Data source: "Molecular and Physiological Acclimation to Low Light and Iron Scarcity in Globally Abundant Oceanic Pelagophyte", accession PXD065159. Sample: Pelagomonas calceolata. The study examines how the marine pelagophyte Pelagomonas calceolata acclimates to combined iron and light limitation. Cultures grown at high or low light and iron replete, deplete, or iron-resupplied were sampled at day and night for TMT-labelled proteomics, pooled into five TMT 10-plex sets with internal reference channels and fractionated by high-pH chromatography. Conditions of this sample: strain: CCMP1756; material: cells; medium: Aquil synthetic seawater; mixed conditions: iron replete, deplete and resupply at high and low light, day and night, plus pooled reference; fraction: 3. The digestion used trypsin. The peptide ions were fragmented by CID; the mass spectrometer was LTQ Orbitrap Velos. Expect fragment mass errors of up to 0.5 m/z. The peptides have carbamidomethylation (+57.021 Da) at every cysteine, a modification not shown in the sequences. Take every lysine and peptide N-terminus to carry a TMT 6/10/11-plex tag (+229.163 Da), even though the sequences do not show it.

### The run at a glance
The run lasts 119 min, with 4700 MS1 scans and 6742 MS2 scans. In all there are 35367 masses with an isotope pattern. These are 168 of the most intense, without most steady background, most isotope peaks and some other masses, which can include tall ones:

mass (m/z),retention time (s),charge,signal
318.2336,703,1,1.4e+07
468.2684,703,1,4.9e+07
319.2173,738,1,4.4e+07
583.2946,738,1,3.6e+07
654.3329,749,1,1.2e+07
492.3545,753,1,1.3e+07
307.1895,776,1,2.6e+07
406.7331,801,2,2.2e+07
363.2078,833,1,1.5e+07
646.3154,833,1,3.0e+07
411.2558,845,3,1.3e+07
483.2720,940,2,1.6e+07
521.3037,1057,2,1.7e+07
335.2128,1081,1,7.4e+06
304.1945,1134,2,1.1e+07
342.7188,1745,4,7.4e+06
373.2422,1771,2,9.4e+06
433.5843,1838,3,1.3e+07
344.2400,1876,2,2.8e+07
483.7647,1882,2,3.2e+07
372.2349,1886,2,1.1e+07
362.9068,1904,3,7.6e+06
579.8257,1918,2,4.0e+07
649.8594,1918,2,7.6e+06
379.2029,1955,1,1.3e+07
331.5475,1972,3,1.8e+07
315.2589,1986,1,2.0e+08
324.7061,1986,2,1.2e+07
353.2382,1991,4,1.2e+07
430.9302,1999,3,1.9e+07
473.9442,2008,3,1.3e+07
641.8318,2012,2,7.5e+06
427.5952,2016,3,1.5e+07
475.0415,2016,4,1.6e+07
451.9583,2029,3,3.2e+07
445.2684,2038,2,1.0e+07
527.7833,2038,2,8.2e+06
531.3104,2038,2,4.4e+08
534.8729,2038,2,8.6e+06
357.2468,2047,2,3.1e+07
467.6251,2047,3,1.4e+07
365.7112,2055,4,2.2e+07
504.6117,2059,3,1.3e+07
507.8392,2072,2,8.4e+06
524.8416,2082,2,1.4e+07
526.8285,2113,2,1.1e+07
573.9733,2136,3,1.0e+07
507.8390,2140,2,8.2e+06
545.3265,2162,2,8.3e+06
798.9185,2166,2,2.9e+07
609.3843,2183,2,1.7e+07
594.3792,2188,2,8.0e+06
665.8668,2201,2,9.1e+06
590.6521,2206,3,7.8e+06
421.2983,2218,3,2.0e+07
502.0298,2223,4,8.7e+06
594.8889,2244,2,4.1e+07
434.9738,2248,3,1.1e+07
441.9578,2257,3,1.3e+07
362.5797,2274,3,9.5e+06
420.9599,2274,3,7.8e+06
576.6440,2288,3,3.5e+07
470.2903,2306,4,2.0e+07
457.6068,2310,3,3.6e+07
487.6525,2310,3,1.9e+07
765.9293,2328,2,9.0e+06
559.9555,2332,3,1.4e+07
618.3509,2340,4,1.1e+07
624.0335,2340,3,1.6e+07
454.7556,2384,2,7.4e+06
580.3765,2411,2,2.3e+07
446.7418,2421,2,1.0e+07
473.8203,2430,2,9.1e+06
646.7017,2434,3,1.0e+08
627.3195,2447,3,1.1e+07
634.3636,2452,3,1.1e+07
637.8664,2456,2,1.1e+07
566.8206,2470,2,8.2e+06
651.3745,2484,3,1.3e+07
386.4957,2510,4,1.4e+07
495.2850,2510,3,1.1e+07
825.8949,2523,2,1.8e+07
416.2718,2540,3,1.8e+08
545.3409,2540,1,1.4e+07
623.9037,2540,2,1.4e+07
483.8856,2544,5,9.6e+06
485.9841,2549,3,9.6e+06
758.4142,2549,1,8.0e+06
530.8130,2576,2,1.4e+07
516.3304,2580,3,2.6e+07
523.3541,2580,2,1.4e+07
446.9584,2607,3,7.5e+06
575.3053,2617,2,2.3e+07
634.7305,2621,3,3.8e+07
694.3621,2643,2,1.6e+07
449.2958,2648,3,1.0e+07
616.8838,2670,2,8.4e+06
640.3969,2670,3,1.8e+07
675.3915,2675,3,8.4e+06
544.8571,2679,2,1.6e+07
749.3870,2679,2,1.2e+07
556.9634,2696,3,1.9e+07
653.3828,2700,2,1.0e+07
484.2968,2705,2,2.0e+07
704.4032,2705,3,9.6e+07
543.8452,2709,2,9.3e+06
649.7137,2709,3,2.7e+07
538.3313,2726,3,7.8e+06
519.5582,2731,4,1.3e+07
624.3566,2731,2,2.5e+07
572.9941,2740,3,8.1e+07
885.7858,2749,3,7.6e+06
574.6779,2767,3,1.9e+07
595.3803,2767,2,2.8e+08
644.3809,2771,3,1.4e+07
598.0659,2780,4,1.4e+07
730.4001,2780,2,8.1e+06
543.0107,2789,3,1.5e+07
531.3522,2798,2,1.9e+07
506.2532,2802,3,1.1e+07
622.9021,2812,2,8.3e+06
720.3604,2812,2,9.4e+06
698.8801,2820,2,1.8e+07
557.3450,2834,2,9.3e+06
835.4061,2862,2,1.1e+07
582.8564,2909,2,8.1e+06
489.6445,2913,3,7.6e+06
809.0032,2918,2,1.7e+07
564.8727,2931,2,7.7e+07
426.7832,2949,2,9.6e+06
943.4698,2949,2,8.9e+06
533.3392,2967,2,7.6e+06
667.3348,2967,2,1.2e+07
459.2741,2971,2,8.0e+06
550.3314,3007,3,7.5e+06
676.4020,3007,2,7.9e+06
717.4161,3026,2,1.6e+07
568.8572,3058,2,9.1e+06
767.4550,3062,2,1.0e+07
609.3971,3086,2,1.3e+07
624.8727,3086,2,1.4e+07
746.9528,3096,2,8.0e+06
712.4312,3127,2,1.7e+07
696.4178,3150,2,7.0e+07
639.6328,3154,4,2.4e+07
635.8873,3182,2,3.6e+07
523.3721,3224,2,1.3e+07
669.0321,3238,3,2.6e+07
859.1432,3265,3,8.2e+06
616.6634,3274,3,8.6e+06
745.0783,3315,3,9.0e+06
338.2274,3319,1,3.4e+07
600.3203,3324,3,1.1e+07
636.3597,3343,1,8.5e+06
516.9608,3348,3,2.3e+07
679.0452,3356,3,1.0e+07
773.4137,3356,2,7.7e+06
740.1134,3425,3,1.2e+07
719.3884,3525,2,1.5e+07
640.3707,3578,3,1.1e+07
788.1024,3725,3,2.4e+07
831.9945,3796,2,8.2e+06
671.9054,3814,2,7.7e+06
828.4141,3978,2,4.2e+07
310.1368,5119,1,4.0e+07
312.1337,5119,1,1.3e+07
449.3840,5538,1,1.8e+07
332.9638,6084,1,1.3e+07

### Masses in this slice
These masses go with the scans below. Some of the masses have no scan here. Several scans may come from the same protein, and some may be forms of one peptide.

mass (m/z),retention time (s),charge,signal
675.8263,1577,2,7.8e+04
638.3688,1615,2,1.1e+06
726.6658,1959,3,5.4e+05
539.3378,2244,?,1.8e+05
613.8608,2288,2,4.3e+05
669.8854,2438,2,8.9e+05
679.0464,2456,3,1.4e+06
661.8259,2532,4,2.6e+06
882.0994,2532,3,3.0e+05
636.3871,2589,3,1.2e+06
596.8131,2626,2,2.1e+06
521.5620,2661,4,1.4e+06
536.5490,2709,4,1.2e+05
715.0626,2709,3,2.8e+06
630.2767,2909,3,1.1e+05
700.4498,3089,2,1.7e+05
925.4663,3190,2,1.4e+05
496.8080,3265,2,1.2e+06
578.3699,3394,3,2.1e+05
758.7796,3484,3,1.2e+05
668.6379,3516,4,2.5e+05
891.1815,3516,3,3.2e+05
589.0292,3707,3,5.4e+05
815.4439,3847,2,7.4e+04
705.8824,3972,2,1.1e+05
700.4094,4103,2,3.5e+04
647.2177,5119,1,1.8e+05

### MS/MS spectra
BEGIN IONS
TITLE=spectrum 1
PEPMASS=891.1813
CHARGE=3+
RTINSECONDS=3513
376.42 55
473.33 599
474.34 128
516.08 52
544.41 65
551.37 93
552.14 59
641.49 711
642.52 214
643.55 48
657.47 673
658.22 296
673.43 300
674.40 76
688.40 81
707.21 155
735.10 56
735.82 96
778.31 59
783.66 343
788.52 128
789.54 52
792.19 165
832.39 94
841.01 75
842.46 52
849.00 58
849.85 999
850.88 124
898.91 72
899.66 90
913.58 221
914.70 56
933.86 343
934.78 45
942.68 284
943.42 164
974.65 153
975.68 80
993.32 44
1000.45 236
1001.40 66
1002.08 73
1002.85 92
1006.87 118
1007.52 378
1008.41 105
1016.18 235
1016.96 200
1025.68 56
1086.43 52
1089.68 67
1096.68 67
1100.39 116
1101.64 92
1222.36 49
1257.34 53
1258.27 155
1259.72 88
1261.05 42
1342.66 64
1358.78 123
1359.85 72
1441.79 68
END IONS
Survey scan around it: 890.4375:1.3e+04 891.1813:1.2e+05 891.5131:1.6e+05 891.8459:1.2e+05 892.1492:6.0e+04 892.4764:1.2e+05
Rank 1: ASIGDKAPDVGLDVSFPAPK - almost certain
Source protein: Redoxin domain-containing protein (PECAL_2P08180, A0A8J2WUH8)
What each peak is: 376.42 = y(1), 473.33 = y(2), 474.34 = y(2) M+1, 516.08 = b(6)++, 544.41 = y(3), 551.37 = b(7)++, 641.49 = y(4), 642.52 = y(4) M+1, 657.47 = b(9)++, 673.43 = b(5), 674.40 = b(5) M+1, 707.21 = b(10)++, 735.82 = b(11)++, 788.52 = y(5), 789.54 = y(5) M+1, 792.19 = b(12)++, 849.85 = b(13)++, 933.86 = b(15)-H2O++, 942.68 = b(15)++, 974.65 = y(7), 975.68 = y(7) M+1, 1000.45 = y(15)++, 1016.18 = b(16)++, 1086.43 = y(17)++, 1089.68 = y(8), 1100.39 = b(18)++, 1101.64 = b(7), 1259.72 = y(10), 1358.78 = y(11), 1359.85 = y(11) M+1

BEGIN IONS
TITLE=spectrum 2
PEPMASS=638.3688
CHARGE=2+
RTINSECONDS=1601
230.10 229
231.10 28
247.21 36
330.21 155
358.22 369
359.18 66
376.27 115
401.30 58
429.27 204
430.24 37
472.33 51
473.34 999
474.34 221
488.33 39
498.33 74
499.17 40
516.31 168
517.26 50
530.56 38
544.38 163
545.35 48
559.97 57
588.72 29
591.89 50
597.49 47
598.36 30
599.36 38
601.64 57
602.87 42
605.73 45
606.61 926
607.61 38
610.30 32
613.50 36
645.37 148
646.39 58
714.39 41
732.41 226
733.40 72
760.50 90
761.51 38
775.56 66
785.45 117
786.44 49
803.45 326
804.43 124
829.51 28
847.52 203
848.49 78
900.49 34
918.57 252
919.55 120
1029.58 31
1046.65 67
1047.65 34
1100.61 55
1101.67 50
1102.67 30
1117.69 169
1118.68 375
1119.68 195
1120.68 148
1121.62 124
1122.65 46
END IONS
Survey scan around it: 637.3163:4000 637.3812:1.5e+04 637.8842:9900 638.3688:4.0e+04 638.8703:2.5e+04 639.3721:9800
Rank 1: QASESAPK - almost certain
Source protein: Myb-like domain-containing protein (PCAL00307_LOCUS5840, A0A7S4E4X3)
What each peak is: 330.21 = a(1), 358.22 = b(1), 376.27 = y(1), 401.30 = a(2), 429.27 = b(2), 430.24 = b(2) M+1, 473.34 = y(2), 474.34 = y(2) M+1, 488.33 = a(3), 498.33 = b(3)-H2O, 516.31 = b(3), 517.26 = b(3) M+1, 544.38 = y(3), 545.35 = y(3) M+1, 613.50 = y(4)-H2O, 645.37 = b(4), 646.39 = b(4) M+1, 714.39 = b(5)-H2O, 732.41 = b(5), 733.40 = b(5) M+1, 760.50 = y(5), 761.51 = y(5) M+1, 785.45 = b(6)-H2O, 803.45 = b(6), 804.43 = b(6) M+1, 829.51 = y(6)-H2O, 847.52 = y(6), 848.49 = y(6) M+1, 918.57 = y(7), 919.55 = y(7) M+1

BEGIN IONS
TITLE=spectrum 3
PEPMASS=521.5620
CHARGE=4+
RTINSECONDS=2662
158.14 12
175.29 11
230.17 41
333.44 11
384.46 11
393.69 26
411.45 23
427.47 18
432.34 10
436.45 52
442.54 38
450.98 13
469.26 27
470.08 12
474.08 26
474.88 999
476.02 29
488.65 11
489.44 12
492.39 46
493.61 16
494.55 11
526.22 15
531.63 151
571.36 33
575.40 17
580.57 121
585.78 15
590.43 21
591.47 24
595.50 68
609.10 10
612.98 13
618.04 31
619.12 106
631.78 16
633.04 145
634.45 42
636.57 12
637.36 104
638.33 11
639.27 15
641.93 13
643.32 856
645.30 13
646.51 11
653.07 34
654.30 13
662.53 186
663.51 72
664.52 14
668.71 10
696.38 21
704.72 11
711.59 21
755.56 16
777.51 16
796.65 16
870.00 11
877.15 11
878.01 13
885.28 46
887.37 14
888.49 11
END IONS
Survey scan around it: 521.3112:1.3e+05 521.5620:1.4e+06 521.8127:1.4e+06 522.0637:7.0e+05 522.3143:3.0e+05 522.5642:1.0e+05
Rank 1: unknown

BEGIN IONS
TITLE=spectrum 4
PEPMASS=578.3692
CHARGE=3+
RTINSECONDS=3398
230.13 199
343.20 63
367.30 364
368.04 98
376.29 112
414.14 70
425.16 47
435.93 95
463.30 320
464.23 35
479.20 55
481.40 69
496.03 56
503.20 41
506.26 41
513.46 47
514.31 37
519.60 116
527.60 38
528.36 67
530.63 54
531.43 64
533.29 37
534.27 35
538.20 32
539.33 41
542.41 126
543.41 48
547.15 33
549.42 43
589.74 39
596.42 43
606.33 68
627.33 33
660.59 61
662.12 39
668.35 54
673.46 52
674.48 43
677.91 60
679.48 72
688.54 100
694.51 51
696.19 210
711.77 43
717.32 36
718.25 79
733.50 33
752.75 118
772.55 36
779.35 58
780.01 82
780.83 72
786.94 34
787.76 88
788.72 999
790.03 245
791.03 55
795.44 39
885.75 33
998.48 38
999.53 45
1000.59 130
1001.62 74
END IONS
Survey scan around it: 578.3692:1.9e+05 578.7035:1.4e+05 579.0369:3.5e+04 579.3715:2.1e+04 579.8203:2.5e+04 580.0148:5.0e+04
Rank 1: LAQMVLDKK - almost certain
Source protein: PCI domain-containing protein (PCAL00307_LOCUS14682, A0A7S4A0C2)
What each peak is: 343.20 = b(1), 367.30 = y(2)++, 376.29 = y(1), 481.40 = y(4)++, 542.41 = b(3), 543.41 = b(3) M+1, 596.42 = y(6)++, 660.59 = y(7)++, 673.46 = b(4), 679.48 = b(8)++, 696.19 = y(8)++, 733.50 = y(2), 772.55 = b(5), 1000.59 = b(7), 1001.62 = b(7) M+1

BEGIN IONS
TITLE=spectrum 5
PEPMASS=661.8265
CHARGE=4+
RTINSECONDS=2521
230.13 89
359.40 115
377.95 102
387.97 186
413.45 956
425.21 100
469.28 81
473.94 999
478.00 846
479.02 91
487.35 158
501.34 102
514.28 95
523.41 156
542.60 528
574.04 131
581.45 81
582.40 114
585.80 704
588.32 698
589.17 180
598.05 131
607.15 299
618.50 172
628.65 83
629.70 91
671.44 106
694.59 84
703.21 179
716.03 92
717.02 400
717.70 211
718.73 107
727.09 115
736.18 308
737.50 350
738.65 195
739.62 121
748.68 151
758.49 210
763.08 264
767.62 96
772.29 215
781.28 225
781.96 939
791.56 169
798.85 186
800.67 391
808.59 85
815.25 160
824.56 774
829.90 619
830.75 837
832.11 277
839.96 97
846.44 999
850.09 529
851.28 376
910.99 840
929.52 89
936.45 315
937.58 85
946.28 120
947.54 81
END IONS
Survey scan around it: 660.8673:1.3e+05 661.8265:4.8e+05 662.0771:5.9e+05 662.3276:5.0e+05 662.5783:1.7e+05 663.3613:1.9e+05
Rank 1: EAGMRGDVEEEEEEAPRVVQR - almost certain
Source protein: Myb-like domain-containing protein (PCAL00307_LOCUS5840, A0A7S4E4X3)
What each peak is: 359.40 = b(1), 377.95 = y(6)++, 387.97 = b(5)++, 413.45 = y(7)++, 469.28 = b(3)-H2O, 473.94 = b(7)++, 478.00 = y(8)++, 487.35 = b(3), 501.34 = y(4), 523.41 = b(8)++, 542.60 = y(9)++, 607.15 = y(10)++, 618.50 = b(4) or y(16)-H2O+++, 671.44 = y(11)++, 717.02 = b(11)++, 736.18 = y(12)++, 781.28 = b(12)++, 800.67 = y(13)++, 850.09 = y(14)++, 929.52 = b(7)-NH3, 946.28 = b(15)++ or b(7)

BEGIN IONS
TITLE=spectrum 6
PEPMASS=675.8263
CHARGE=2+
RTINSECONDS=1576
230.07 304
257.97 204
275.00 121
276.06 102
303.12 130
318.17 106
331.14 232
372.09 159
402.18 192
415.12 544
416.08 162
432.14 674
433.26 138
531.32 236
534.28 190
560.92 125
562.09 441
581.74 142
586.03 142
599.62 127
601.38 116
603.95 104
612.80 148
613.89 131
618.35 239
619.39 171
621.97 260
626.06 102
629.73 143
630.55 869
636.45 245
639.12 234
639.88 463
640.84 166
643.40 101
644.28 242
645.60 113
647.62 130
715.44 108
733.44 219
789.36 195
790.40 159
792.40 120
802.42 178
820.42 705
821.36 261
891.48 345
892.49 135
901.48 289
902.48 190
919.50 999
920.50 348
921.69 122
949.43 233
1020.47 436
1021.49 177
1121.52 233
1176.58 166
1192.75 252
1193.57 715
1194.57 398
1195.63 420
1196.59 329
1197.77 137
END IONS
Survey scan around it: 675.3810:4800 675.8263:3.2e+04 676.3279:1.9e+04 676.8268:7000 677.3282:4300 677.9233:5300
Rank 1: TACGNSVPCR - almost certain
Source protein: Uncharacterized protein (PECAL_4P06870, A0A8J2SIP7)
What each peak is: 318.17 = y(2)-NH3, 331.14 = b(1), 402.18 = b(2), 432.14 = y(3), 433.26 = y(3) M+1, 531.32 = y(4), 534.28 = a(3), 601.38 = b(4)-H2O or y(5)-NH3, 618.35 = y(5), 715.44 = b(5)-H2O or y(6)-NH3, 733.44 = b(5), 789.36 = y(7), 792.40 = a(6), 802.42 = b(6)-H2O, 820.42 = b(6), 821.36 = b(6) M+1, 901.48 = b(7)-H2O, 919.50 = b(7), 920.50 = b(7) M+1, 949.43 = y(8), 1020.47 = y(9), 1021.49 = y(9) M+1, 1176.58 = b(9)

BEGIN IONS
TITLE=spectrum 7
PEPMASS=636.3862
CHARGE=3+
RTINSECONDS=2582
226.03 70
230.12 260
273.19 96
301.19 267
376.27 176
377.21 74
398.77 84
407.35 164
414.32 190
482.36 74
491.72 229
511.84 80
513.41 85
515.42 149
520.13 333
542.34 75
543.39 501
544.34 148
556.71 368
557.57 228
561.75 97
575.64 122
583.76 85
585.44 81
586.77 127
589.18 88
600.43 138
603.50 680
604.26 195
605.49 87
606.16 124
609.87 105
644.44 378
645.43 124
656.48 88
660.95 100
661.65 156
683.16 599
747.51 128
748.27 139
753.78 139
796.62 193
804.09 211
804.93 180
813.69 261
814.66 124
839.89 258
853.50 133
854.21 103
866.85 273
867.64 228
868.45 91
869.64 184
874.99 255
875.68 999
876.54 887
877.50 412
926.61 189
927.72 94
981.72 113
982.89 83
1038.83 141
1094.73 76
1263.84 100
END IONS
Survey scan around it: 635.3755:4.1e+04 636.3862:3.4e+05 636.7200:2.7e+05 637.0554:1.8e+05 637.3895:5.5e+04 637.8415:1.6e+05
Rank 1: ALETPQGPAPALKR - almost certain
Source protein: Myb-like domain-containing protein (PCAL00307_LOCUS5840, A0A7S4E4X3)
What each peak is: 273.19 = a(1), 301.19 = b(1), 407.35 = y(5)++, 414.32 = b(2), 482.36 = y(7)-H2O++, 491.72 = y(7)++, 515.42 = a(3) or y(2)-NH3, 520.13 = y(8)++, 543.39 = b(3), 544.34 = b(3) M+1, 644.44 = b(4), 683.16 = y(11)++, 747.51 = y(12)++, 796.62 = y(5)-NH3, 804.09 = y(13)++, 813.69 = y(5), 814.66 = y(5) M+1, 869.64 = b(6), 926.61 = b(7), 927.72 = b(7) M+1, 981.72 = y(7), 982.89 = y(7) M+1, 1038.83 = y(8), 1094.73 = b(9), 1263.84 = y(10)

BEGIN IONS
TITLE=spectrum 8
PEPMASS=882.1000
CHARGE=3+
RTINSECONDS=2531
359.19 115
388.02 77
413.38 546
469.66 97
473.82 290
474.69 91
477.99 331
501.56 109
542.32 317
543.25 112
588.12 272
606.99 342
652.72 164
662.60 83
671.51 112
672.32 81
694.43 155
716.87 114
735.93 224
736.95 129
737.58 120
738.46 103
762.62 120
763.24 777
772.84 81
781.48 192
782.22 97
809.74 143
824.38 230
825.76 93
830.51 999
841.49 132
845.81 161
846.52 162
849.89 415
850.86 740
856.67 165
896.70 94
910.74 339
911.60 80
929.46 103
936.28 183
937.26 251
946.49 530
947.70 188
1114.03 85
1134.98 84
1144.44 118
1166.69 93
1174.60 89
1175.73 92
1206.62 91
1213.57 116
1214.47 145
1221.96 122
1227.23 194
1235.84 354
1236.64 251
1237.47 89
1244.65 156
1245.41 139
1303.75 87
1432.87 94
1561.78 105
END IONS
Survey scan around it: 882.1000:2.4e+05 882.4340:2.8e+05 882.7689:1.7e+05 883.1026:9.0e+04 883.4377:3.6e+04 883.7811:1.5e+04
Same neutral mass as scan 5, in a different charge state and at about the same time. Shared peaks include scan 5's y(4), y(7)++, y(8)++, y(9)++, y(10)++, y(11)++, y(12)++ and y(14)++.
Rank 1: EAGMRGDVEEEEEEAPRVVQR - almost certain
Source protein: Myb-like domain-containing protein (PCAL00307_LOCUS5840, A0A7S4E4X3)
What each peak is: 359.19 = b(1), 388.02 = b(5)++, 413.38 = y(7)++, 473.82 = b(7)++, 477.99 = y(8)++, 501.56 = y(4), 542.32 = y(9)++, 588.12 = b(9)++, 606.99 = y(10)++, 652.72 = b(10)++, 671.51 = y(11)++, 716.87 = b(11)++, 735.93 = y(12)++, 781.48 = b(12)++ or b(19)+++, 824.38 = b(20)+++, 845.81 = b(13)++, 849.89 = y(14)++, 910.74 = b(14)++, 929.46 = b(7)-NH3, 936.28 = y(16)++, 946.49 = b(7), 1174.60 = b(9), 1235.84 = b(20)++, 1303.75 = b(10), 1561.78 = b(12)

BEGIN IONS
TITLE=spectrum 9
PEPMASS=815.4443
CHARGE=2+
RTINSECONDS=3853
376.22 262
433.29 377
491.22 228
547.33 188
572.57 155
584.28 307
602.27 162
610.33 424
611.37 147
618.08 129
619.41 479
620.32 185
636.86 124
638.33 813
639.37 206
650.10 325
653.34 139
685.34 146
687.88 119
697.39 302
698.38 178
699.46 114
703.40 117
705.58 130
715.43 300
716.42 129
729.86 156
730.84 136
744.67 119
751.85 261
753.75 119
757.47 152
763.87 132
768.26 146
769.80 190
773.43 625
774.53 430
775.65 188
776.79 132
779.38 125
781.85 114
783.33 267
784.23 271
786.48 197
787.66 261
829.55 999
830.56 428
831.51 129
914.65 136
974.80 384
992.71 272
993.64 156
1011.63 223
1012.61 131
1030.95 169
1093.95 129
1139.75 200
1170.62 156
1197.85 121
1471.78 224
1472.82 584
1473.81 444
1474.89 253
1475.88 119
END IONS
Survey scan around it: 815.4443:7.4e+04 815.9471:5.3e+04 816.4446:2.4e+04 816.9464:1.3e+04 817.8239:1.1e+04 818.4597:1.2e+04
Rank 1: TCFYPLWGK - highly likely
Source protein: Uncharacterized protein (PECAL_4P06870, A0A8J2SIP7)
What each peak is: 376.22 = y(1), 433.29 = y(2), 491.22 = b(2), 610.33 = a(3), 619.41 = y(3), 638.33 = b(3), 639.37 = b(3) M+1, 715.43 = y(4)-NH3, 716.42 = y(4)-NH3 M+1, 783.33 = b(4)-H2O, 829.55 = y(5), 830.56 = y(5) M+1, 992.71 = y(6), 993.64 = y(6) M+1, 1011.63 = b(6), 1012.61 = b(6) M+1, 1139.75 = y(7)

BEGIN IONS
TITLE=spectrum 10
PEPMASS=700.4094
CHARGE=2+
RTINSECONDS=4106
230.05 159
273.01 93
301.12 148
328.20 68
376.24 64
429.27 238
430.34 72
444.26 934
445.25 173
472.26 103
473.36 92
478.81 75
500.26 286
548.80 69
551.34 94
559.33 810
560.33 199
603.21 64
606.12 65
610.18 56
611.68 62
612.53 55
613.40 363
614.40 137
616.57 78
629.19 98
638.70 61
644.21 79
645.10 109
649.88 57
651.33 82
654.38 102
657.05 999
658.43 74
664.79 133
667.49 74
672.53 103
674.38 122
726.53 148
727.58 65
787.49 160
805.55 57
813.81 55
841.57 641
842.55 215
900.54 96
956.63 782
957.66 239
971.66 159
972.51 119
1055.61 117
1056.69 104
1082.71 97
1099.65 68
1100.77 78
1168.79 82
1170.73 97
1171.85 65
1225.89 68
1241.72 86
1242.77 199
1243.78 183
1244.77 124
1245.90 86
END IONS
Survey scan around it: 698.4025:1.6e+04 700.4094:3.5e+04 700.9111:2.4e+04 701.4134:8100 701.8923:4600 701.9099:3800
Rank 1: AQALLDDVLGR - almost certain
Source protein: RPA-interacting protein C-terminal domain-containing protein (PECAL_5P17080, A0A8J2T035)
What each peak is: 301.12 = b(1), 328.20 = y(3)-NH3, 429.27 = b(2), 430.34 = b(2) M+1, 444.26 = y(4), 445.25 = y(4) M+1, 472.26 = a(3), 500.26 = b(3), 559.33 = y(5), 560.33 = y(5) M+1, 613.40 = b(4), 614.40 = b(4) M+1, 674.38 = y(6), 726.53 = b(5), 727.58 = b(5) M+1, 787.49 = y(7), 841.57 = b(6), 842.55 = b(6) M+1, 900.54 = y(8), 956.63 = b(7), 957.66 = b(7) M+1, 971.66 = y(9), 972.51 = y(9) M+1, 1055.61 = b(8), 1099.65 = y(10), 1168.79 = b(9), 1225.89 = b(10)

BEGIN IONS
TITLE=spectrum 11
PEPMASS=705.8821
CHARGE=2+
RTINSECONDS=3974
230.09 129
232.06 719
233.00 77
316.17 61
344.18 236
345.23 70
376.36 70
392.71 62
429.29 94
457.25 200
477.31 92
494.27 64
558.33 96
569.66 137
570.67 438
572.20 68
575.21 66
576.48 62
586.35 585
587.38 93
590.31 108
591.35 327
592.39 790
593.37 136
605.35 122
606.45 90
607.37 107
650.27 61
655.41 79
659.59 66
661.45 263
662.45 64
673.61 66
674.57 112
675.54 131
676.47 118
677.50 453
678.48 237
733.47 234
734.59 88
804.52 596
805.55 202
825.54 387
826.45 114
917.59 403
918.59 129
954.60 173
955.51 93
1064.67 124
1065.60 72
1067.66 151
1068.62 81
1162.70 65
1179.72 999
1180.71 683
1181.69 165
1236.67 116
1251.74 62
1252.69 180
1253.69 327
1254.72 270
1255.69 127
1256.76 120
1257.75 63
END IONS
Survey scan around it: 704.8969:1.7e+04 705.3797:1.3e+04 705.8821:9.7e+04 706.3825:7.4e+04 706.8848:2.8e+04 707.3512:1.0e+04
Rank 1: NLEFALFDGR - almost certain
Source protein: Glycosyltransferase 61 catalytic domain-containing protein (PECAL_4P24050, A0A8J2X0I9)
What each peak is: 232.06 = y(2), 316.17 = a(1), 344.18 = b(1), 429.29 = a(2), 457.25 = b(2), 477.31 = y(4)-NH3, 494.27 = y(4), 558.33 = a(3), 586.35 = b(3), 587.38 = b(3) M+1, 590.31 = y(5)-NH3, 607.37 = y(5), 661.45 = y(6)-NH3, 662.45 = y(6)-NH3 M+1, 733.47 = b(4), 734.59 = b(4) M+1, 804.52 = b(5), 805.55 = b(5) M+1, 825.54 = y(7), 826.45 = y(7) M+1, 917.59 = b(6), 918.59 = b(6) M+1, 954.60 = y(8), 955.51 = y(8) M+1, 1064.67 = b(7), 1065.60 = b(7) M+1, 1067.66 = y(9), 1068.62 = y(9) M+1, 1162.70 = b(8)-NH3, 1179.72 = b(8), 1180.71 = b(8) M+1, 1236.67 = b(9)

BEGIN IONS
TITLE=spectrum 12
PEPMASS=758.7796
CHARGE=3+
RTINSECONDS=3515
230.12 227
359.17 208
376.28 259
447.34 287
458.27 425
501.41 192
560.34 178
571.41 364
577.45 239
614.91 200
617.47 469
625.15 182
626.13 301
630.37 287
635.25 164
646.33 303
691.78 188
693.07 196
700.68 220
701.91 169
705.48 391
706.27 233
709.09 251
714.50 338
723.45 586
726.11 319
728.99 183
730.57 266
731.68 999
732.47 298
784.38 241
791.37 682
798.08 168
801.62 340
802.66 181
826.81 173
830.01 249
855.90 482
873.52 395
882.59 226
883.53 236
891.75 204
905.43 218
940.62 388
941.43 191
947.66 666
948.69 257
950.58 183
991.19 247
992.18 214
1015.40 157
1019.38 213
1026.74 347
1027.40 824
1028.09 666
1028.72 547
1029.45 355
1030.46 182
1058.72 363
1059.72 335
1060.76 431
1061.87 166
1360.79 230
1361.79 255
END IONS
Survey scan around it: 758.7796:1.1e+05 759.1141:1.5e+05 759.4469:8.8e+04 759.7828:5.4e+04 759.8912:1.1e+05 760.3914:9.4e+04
Rank 1: TAVEM(ox)AVLRQEALGLAK - highly likely
Source protein: 6,7-dimethyl-8-ribityllumazine synthase (PECAL_2P10300, A0A8J2SDS6)
What each peak is: 376.28 = y(1), 447.34 = y(2), 501.41 = b(3), 560.34 = y(3), 617.47 = y(4), 625.15 = y(15)+++, 630.37 = b(4), 730.57 = y(5), 801.62 = y(6), 802.66 = y(6) M+1, 947.66 = b(7), 948.69 = b(7) M+1, 1058.72 = y(8), 1060.76 = b(8), 1061.87 = b(8) M+1

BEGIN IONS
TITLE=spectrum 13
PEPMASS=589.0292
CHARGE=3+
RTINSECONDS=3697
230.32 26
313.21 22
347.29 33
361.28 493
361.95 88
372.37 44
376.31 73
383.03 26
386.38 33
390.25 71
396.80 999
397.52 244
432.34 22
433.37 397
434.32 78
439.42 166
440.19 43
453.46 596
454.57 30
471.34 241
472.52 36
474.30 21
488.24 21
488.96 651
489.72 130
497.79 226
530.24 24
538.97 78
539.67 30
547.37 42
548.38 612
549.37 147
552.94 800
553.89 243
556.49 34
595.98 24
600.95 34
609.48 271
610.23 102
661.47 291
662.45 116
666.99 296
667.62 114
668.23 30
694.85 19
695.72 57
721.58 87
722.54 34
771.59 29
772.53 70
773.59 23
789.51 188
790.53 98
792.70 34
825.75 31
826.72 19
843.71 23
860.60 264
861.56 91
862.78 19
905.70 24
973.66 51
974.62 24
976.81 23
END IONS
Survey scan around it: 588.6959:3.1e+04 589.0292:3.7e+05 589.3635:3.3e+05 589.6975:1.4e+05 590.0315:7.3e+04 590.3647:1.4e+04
Rank 1: AAVLHAIAQLDGK - almost certain
Source protein: Myb-like domain-containing protein (PCAL00307_LOCUS5840, A0A7S4E4X3)
What each peak is: 361.28 = b(5)++, 372.37 = b(2), 376.31 = y(1), 396.80 = b(6)++, 433.37 = y(2), 434.32 = y(2) M+1, 453.46 = b(7)++, 471.34 = b(3), 472.52 = b(3) M+1, 488.96 = b(8)++, 548.38 = y(3), 549.37 = y(3) M+1, 552.94 = b(9)++, 556.49 = a(4), 609.48 = b(10)++, 661.47 = y(4), 662.45 = y(4) M+1, 666.99 = b(11)++, 721.58 = b(5), 722.54 = b(5) M+1, 771.59 = y(5)-H2O, 772.53 = y(5)-NH3, 773.59 = y(5)-NH3 M+1, 789.51 = y(5), 790.53 = y(5) M+1, 860.60 = y(6), 861.56 = y(6) M+1, 905.70 = b(7), 973.66 = y(7), 974.62 = y(7) M+1, 976.81 = b(8)

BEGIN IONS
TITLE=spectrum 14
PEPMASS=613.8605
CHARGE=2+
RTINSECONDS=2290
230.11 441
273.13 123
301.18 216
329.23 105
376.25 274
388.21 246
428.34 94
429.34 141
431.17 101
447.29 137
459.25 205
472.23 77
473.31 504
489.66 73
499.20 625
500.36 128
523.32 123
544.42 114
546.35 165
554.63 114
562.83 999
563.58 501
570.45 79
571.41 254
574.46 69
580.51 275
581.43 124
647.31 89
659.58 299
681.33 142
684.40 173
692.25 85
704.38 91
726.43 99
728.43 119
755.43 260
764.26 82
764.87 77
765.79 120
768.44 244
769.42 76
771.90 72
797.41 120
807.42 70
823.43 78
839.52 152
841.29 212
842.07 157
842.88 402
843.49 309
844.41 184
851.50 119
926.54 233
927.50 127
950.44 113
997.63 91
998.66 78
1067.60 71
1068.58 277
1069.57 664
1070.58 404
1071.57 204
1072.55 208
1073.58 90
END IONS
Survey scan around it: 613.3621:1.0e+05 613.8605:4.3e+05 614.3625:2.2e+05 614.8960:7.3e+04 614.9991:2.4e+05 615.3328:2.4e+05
Rank 1: ASASTGFK - almost certain
Source protein: Tetratricopeptide repeat protein 21B (PECAL_2P18900, A0A8J2X041)
What each peak is: 273.13 = a(1), 301.18 = b(1), 376.25 = y(1), 388.21 = b(2), 431.17 = a(3), 459.25 = b(3), 523.32 = y(2), 546.35 = b(4), 647.31 = b(5), 681.33 = y(4), 704.38 = b(6), 768.44 = y(5), 769.42 = y(5) M+1, 823.43 = a(7), 839.52 = y(6), 851.50 = b(7), 926.54 = y(7), 927.50 = y(7) M+1

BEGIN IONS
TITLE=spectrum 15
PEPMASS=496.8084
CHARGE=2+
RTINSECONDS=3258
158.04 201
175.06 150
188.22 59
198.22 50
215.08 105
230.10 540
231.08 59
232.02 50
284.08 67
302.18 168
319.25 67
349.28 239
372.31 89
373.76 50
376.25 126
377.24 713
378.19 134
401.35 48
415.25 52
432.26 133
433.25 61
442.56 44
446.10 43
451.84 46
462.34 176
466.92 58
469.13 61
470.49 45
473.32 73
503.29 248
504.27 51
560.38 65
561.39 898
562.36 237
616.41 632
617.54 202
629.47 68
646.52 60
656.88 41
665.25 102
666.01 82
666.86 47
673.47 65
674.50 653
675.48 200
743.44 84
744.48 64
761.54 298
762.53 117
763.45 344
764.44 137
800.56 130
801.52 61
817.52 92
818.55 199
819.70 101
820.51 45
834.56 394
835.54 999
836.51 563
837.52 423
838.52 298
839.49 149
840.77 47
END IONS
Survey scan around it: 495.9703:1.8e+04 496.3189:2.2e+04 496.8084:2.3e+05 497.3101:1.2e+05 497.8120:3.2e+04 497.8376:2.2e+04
Rank 1: FLALSGR - almost certain
Source protein: 6,7-dimethyl-8-ribityllumazine synthase (PECAL_2P10300, A0A8J2SDS6)
What each peak is: 158.04 = y(1)-NH3, 175.06 = y(1), 215.08 = y(2)-NH3, 302.18 = y(3)-NH3, 319.25 = y(3), 349.28 = a(1), 377.24 = b(1), 378.19 = b(1) M+1, 415.25 = y(4)-NH3, 432.26 = y(4), 462.34 = a(2), 503.29 = y(5), 504.27 = y(5) M+1, 561.39 = b(3), 562.36 = b(3) M+1, 616.41 = y(6), 617.54 = y(6) M+1, 646.52 = a(4), 674.50 = b(4), 675.48 = b(4) M+1, 743.44 = b(5)-H2O, 761.54 = b(5), 762.53 = b(5) M+1, 800.56 = b(6)-H2O, 801.52 = b(6)-H2O M+1, 818.55 = b(6), 819.70 = b(6) M+1

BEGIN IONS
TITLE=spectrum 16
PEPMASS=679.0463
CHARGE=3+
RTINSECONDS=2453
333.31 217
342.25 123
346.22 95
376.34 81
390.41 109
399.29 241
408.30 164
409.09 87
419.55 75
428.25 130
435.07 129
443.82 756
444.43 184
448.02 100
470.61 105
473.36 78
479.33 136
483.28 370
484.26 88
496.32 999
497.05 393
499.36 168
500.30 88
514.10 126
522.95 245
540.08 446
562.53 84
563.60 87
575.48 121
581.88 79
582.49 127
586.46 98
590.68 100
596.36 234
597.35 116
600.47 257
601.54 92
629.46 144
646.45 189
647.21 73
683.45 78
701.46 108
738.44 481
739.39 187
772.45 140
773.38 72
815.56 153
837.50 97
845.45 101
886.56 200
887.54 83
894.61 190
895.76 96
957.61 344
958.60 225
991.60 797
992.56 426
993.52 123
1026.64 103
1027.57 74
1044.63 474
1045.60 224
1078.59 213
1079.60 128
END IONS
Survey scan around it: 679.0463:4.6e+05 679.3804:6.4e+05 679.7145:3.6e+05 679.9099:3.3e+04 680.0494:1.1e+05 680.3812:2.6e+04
Rank 1: VVATTNAASPGVAALHNGR - almost certain
Source protein: Myb-like domain-containing protein (PCAL00307_LOCUS5840, A0A7S4E4X3)
What each peak is: 346.22 = y(3), 419.55 = y(8)++, 428.25 = b(2), 443.82 = b(7)++, 448.02 = y(9)++, 483.28 = y(4), 484.26 = y(4) M+1, 496.32 = y(10)++, 499.36 = b(3), 522.95 = b(9)++, 540.08 = y(11)++, 562.53 = b(10)-H2O++, 575.48 = y(12)++, 596.36 = y(5), 597.35 = y(5) M+1, 600.47 = b(4), 601.54 = b(4) M+1, 683.45 = b(5)-H2O, 701.46 = b(5), 738.44 = y(7), 739.39 = y(7) M+1, 815.56 = b(6), 837.50 = y(8), 886.56 = b(7), 887.54 = b(7) M+1, 894.61 = y(9), 895.76 = y(9) M+1, 957.61 = b(8), 958.60 = b(8) M+1, 991.60 = y(10), 992.56 = y(10) M+1, 1026.64 = b(9)-H2O, 1044.63 = b(9), 1045.60 = b(9) M+1, 1078.59 = y(11), 1079.60 = y(11) M+1

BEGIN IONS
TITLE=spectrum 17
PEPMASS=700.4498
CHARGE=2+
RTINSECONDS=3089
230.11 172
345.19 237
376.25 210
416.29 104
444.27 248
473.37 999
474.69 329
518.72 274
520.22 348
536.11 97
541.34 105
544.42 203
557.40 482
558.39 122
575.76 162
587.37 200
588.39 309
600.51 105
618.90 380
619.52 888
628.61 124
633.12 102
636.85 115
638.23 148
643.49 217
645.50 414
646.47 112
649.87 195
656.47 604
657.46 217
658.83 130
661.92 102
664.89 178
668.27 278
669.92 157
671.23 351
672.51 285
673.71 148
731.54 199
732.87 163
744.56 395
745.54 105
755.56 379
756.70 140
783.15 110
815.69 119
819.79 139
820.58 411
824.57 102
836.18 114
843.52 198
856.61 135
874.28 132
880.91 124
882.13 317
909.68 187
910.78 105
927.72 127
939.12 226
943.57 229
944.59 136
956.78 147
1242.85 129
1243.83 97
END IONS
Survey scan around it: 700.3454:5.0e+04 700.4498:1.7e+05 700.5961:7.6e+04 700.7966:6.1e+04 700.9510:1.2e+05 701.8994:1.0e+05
Rank 1: DVLVVTAPK - almost certain
Source protein: ADP,ATP carrier protein (PECAL_2P03960, A0A8J2SGN8)
What each peak is: 345.19 = b(1), 376.25 = y(1), 416.29 = a(2), 444.27 = b(2), 473.37 = y(2), 544.42 = y(3), 557.40 = b(3), 558.39 = b(3) M+1, 645.50 = y(4), 646.47 = y(4) M+1, 656.47 = b(4), 657.46 = b(4) M+1, 744.56 = y(5), 745.54 = y(5) M+1, 755.56 = b(5), 756.70 = b(5) M+1, 843.52 = y(6), 856.61 = b(6), 909.68 = b(7)-H2O, 910.78 = b(7)-H2O M+1, 927.72 = b(7), 956.78 = y(7)

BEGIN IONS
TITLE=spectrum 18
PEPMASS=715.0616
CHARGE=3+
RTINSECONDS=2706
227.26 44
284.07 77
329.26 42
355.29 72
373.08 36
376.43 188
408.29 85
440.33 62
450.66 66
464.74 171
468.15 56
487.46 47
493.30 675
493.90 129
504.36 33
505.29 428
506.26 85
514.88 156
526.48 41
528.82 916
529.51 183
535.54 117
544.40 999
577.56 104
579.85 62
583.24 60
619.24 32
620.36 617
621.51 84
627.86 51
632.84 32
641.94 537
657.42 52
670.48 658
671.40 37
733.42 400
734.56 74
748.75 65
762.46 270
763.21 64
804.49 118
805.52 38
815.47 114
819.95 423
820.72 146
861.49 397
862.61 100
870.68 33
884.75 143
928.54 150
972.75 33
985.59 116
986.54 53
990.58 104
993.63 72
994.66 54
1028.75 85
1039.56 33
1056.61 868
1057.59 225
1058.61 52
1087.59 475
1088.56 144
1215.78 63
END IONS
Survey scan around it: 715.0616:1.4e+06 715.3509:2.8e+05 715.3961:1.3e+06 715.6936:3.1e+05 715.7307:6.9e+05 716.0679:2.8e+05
Rank 1: RAAESALGAPEGALDEK - almost certain
Source protein: Myb-like domain-containing protein (PCAL00307_LOCUS5840, A0A7S4E4X3)
What each peak is: 329.26 = b(4)++, 376.43 = y(1), 408.29 = b(6)++, 440.33 = b(2)-NH3, 464.74 = b(7)++, 493.30 = b(8)++, 505.29 = y(2), 506.26 = y(2) M+1, 528.82 = b(9)++, 535.54 = y(8)-H2O++, 544.40 = y(8)++, 577.56 = b(10)++, 579.85 = y(9)++, 620.36 = y(3), 621.51 = y(3) M+1, 632.84 = b(11)-H2O++, 641.94 = b(11)++, 657.42 = b(4), 670.48 = b(12)++, 733.42 = y(4), 734.56 = y(4) M+1, 762.46 = b(14)++, 804.49 = y(5), 805.52 = y(5) M+1, 815.47 = b(6), 819.95 = b(15)++, 861.49 = y(6), 862.61 = y(6) M+1, 884.75 = b(16)++, 928.54 = b(7), 985.59 = b(8), 986.54 = b(8) M+1, 990.58 = y(7), 1039.56 = b(9)-NH3, 1056.61 = b(9), 1057.59 = b(9) M+1, 1087.59 = y(8), 1088.56 = y(8) M+1, 1215.78 = y(10)

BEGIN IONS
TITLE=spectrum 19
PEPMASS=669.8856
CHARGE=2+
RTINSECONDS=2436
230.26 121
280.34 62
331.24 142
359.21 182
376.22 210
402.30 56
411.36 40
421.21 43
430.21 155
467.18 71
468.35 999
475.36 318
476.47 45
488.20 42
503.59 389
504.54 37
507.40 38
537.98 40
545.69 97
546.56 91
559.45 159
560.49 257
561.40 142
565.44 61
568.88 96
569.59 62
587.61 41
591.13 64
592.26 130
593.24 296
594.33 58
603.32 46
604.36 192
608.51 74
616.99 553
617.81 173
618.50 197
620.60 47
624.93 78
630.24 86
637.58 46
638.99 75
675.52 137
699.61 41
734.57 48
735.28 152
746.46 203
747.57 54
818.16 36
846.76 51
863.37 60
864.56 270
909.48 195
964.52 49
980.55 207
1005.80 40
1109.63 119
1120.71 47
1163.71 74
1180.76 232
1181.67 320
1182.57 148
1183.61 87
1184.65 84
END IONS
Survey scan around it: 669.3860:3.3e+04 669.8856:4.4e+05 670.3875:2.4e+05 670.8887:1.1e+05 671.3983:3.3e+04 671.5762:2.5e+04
Rank 1: EAYAAEVK - almost certain
Source protein: HMG box domain-containing protein (PECAL_4P05760, A0A8J2SK47)
What each peak is: 331.24 = a(1), 359.21 = b(1), 376.22 = y(1), 402.30 = a(2), 430.21 = b(2), 475.36 = y(2), 476.47 = y(2) M+1, 565.44 = a(3), 593.24 = b(3), 594.33 = b(3) M+1, 604.36 = y(3), 675.52 = y(4), 735.28 = b(5), 746.46 = y(5), 747.57 = y(5) M+1, 909.48 = y(6), 980.55 = y(7)

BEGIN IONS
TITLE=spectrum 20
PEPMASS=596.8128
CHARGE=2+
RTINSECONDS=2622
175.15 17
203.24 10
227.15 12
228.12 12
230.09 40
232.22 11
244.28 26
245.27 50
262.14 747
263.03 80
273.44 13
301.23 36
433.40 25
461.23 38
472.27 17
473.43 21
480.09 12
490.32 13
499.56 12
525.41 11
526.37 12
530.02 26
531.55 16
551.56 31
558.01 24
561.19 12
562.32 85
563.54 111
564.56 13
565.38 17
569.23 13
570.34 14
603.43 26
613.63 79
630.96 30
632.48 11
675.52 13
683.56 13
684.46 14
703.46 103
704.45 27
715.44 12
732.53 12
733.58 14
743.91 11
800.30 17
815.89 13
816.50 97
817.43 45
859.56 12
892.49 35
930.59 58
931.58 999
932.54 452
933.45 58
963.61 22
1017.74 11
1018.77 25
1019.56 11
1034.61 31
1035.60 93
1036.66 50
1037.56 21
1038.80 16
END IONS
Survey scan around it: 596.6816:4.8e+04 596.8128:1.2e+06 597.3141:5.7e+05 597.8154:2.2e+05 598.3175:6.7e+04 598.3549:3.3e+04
Rank 1: ACEILDSR - almost certain
Source protein: phosphopyruvate hydratase (PCAL00307_LOCUS10991, A0A7S4E7G4)
What each peak is: 244.28 = y(2)-H2O, 245.27 = y(2)-NH3, 262.14 = y(2), 301.23 = b(1), 433.40 = a(2), 461.23 = b(2), 473.43 = y(4)-NH3, 562.32 = a(3), 603.43 = y(5), 703.46 = b(4), 704.45 = b(4) M+1, 816.50 = b(5), 817.43 = b(5) M+1, 892.49 = y(7), 931.58 = b(6), 932.54 = b(6) M+1

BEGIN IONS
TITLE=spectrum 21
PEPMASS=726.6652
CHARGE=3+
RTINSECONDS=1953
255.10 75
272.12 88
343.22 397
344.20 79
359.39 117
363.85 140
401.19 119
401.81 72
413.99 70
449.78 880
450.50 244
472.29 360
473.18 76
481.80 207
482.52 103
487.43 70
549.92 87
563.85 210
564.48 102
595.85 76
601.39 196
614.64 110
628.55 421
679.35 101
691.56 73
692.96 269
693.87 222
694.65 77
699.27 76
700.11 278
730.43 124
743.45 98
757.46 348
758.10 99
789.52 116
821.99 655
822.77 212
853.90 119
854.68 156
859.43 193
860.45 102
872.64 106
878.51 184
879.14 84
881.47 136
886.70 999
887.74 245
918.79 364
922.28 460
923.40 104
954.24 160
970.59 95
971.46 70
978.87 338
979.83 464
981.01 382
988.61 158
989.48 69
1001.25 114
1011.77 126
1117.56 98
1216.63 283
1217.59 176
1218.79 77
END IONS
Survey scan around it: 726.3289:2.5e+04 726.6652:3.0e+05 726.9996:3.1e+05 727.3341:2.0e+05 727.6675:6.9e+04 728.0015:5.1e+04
Rank 1: EAGM(ox)RGDVEEEEEEAPR - almost certain
Source protein: Myb-like domain-containing protein (PCAL00307_LOCUS5840, A0A7S4E4X3)
What each peak is: 255.10 = y(2)-NH3, 272.12 = y(2), 343.22 = y(3), 359.39 = b(1), 472.29 = y(4), 473.18 = y(4) M+1, 481.80 = b(7)++, 487.43 = b(3), 595.85 = b(9)++, 601.39 = y(5), 730.43 = y(6), 789.52 = b(12)++, 853.90 = b(13)++, 859.43 = y(7), 860.45 = y(7) M+1, 918.79 = b(14)++, 954.24 = b(15)++, 988.61 = y(8), 989.48 = y(8) M+1, 1117.56 = y(9), 1216.63 = y(10), 1217.59 = y(10) M+1

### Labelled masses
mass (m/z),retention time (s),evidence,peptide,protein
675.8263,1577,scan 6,TACGNSVPCR,Uncharacterized protein (A0A8J2SIP7)
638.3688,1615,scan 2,QASESAPK,Myb-like domain-containing protein (A0A7S4E4X3)
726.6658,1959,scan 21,EAGM(ox)RGDVEEEEEEAPR,Myb-like domain-containing protein (A0A7S4E4X3)
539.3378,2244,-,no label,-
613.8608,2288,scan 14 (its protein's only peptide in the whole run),ASASTGFK,Tetratricopeptide repeat protein 21B (A0A8J2X041) (rests on one peptide)
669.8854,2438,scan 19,EAYAAEVK,HMG box domain-containing protein (A0A8J2SK47)
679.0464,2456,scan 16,VVATTNAASPGVAALHNGR,Myb-like domain-containing protein (A0A7S4E4X3)
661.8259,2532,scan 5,EAGMRGDVEEEEEEAPRVVQR,Myb-like domain-containing protein (A0A7S4E4X3)
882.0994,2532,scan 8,EAGMRGDVEEEEEEAPRVVQR,Myb-like domain-containing protein (A0A7S4E4X3)
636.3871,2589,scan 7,ALETPQGPAPALKR,Myb-like domain-containing protein (A0A7S4E4X3)
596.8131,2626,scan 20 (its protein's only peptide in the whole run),ACEILDSR,phosphopyruvate hydratase (A0A7S4E7G4) (rests on one peptide)
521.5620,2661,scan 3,no label,-
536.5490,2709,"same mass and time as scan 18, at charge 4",RAAESALGAPEGALDEK,Myb-like domain-containing protein (A0A7S4E4X3)
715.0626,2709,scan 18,RAAESALGAPEGALDEK,Myb-like domain-containing protein (A0A7S4E4X3)
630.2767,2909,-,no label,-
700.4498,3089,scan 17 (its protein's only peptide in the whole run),DVLVVTAPK,"ADP,ATP carrier protein (A0A8J2SGN8) (rests on one peptide)"
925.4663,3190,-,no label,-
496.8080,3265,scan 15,FLALSGR,"6,7-dimethyl-8-ribityllumazine synthase (A0A8J2SDS6)"
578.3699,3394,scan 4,LAQMVLDKK,PCI domain-containing protein (A0A7S4A0C2)
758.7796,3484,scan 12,TAVEM(ox)AVLRQEALGLAK,"6,7-dimethyl-8-ribityllumazine synthase (A0A8J2SDS6)"
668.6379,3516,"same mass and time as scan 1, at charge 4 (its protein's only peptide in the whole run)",ASIGDKAPDVGLDVSFPAPK,Redoxin domain-containing protein (A0A8J2WUH8) (rests on one peptide)
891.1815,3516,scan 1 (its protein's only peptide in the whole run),ASIGDKAPDVGLDVSFPAPK,Redoxin domain-containing protein (A0A8J2WUH8) (rests on one peptide)
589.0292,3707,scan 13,AAVLHAIAQLDGK,Myb-like domain-containing protein (A0A7S4E4X3)
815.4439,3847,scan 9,TCFYPLWGK,Uncharacterized protein (A0A8J2SIP7)
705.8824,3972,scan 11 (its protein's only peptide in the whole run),NLEFALFDGR,Glycosyltransferase 61 catalytic domain-containing protein (A0A8J2X0I9) (rests on one peptide)
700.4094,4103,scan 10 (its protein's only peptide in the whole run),AQALLDDVLGR,RPA-interacting protein C-terminal domain-containing protein (A0A8J2T035) (rests on one peptide)
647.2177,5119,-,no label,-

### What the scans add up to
- Scans 2, 5, 7, 8, 13, 16, 18 and 21: 7 peptides of Myb-like domain-containing protein (PCAL00307_LOCUS5840, A0A7S4E4X3). These scans cover residues 209-227, 270-283, 296-316, 335-347, 355-371 and 386-393 of its 426 residues.
- Scans 6 and 9: 2 peptides of Uncharacterized protein (PECAL_4P06870, A0A8J2SIP7). These scans cover residues 216-224 and 290-299 of its 818 residues.
- Scans 12 and 15: 2 peptides of 6,7-dimethyl-8-ribityllumazine synthase (PECAL_2P10300, A0A8J2SDS6). These scans cover residues 102-108 and 178-194 of its 223 residues.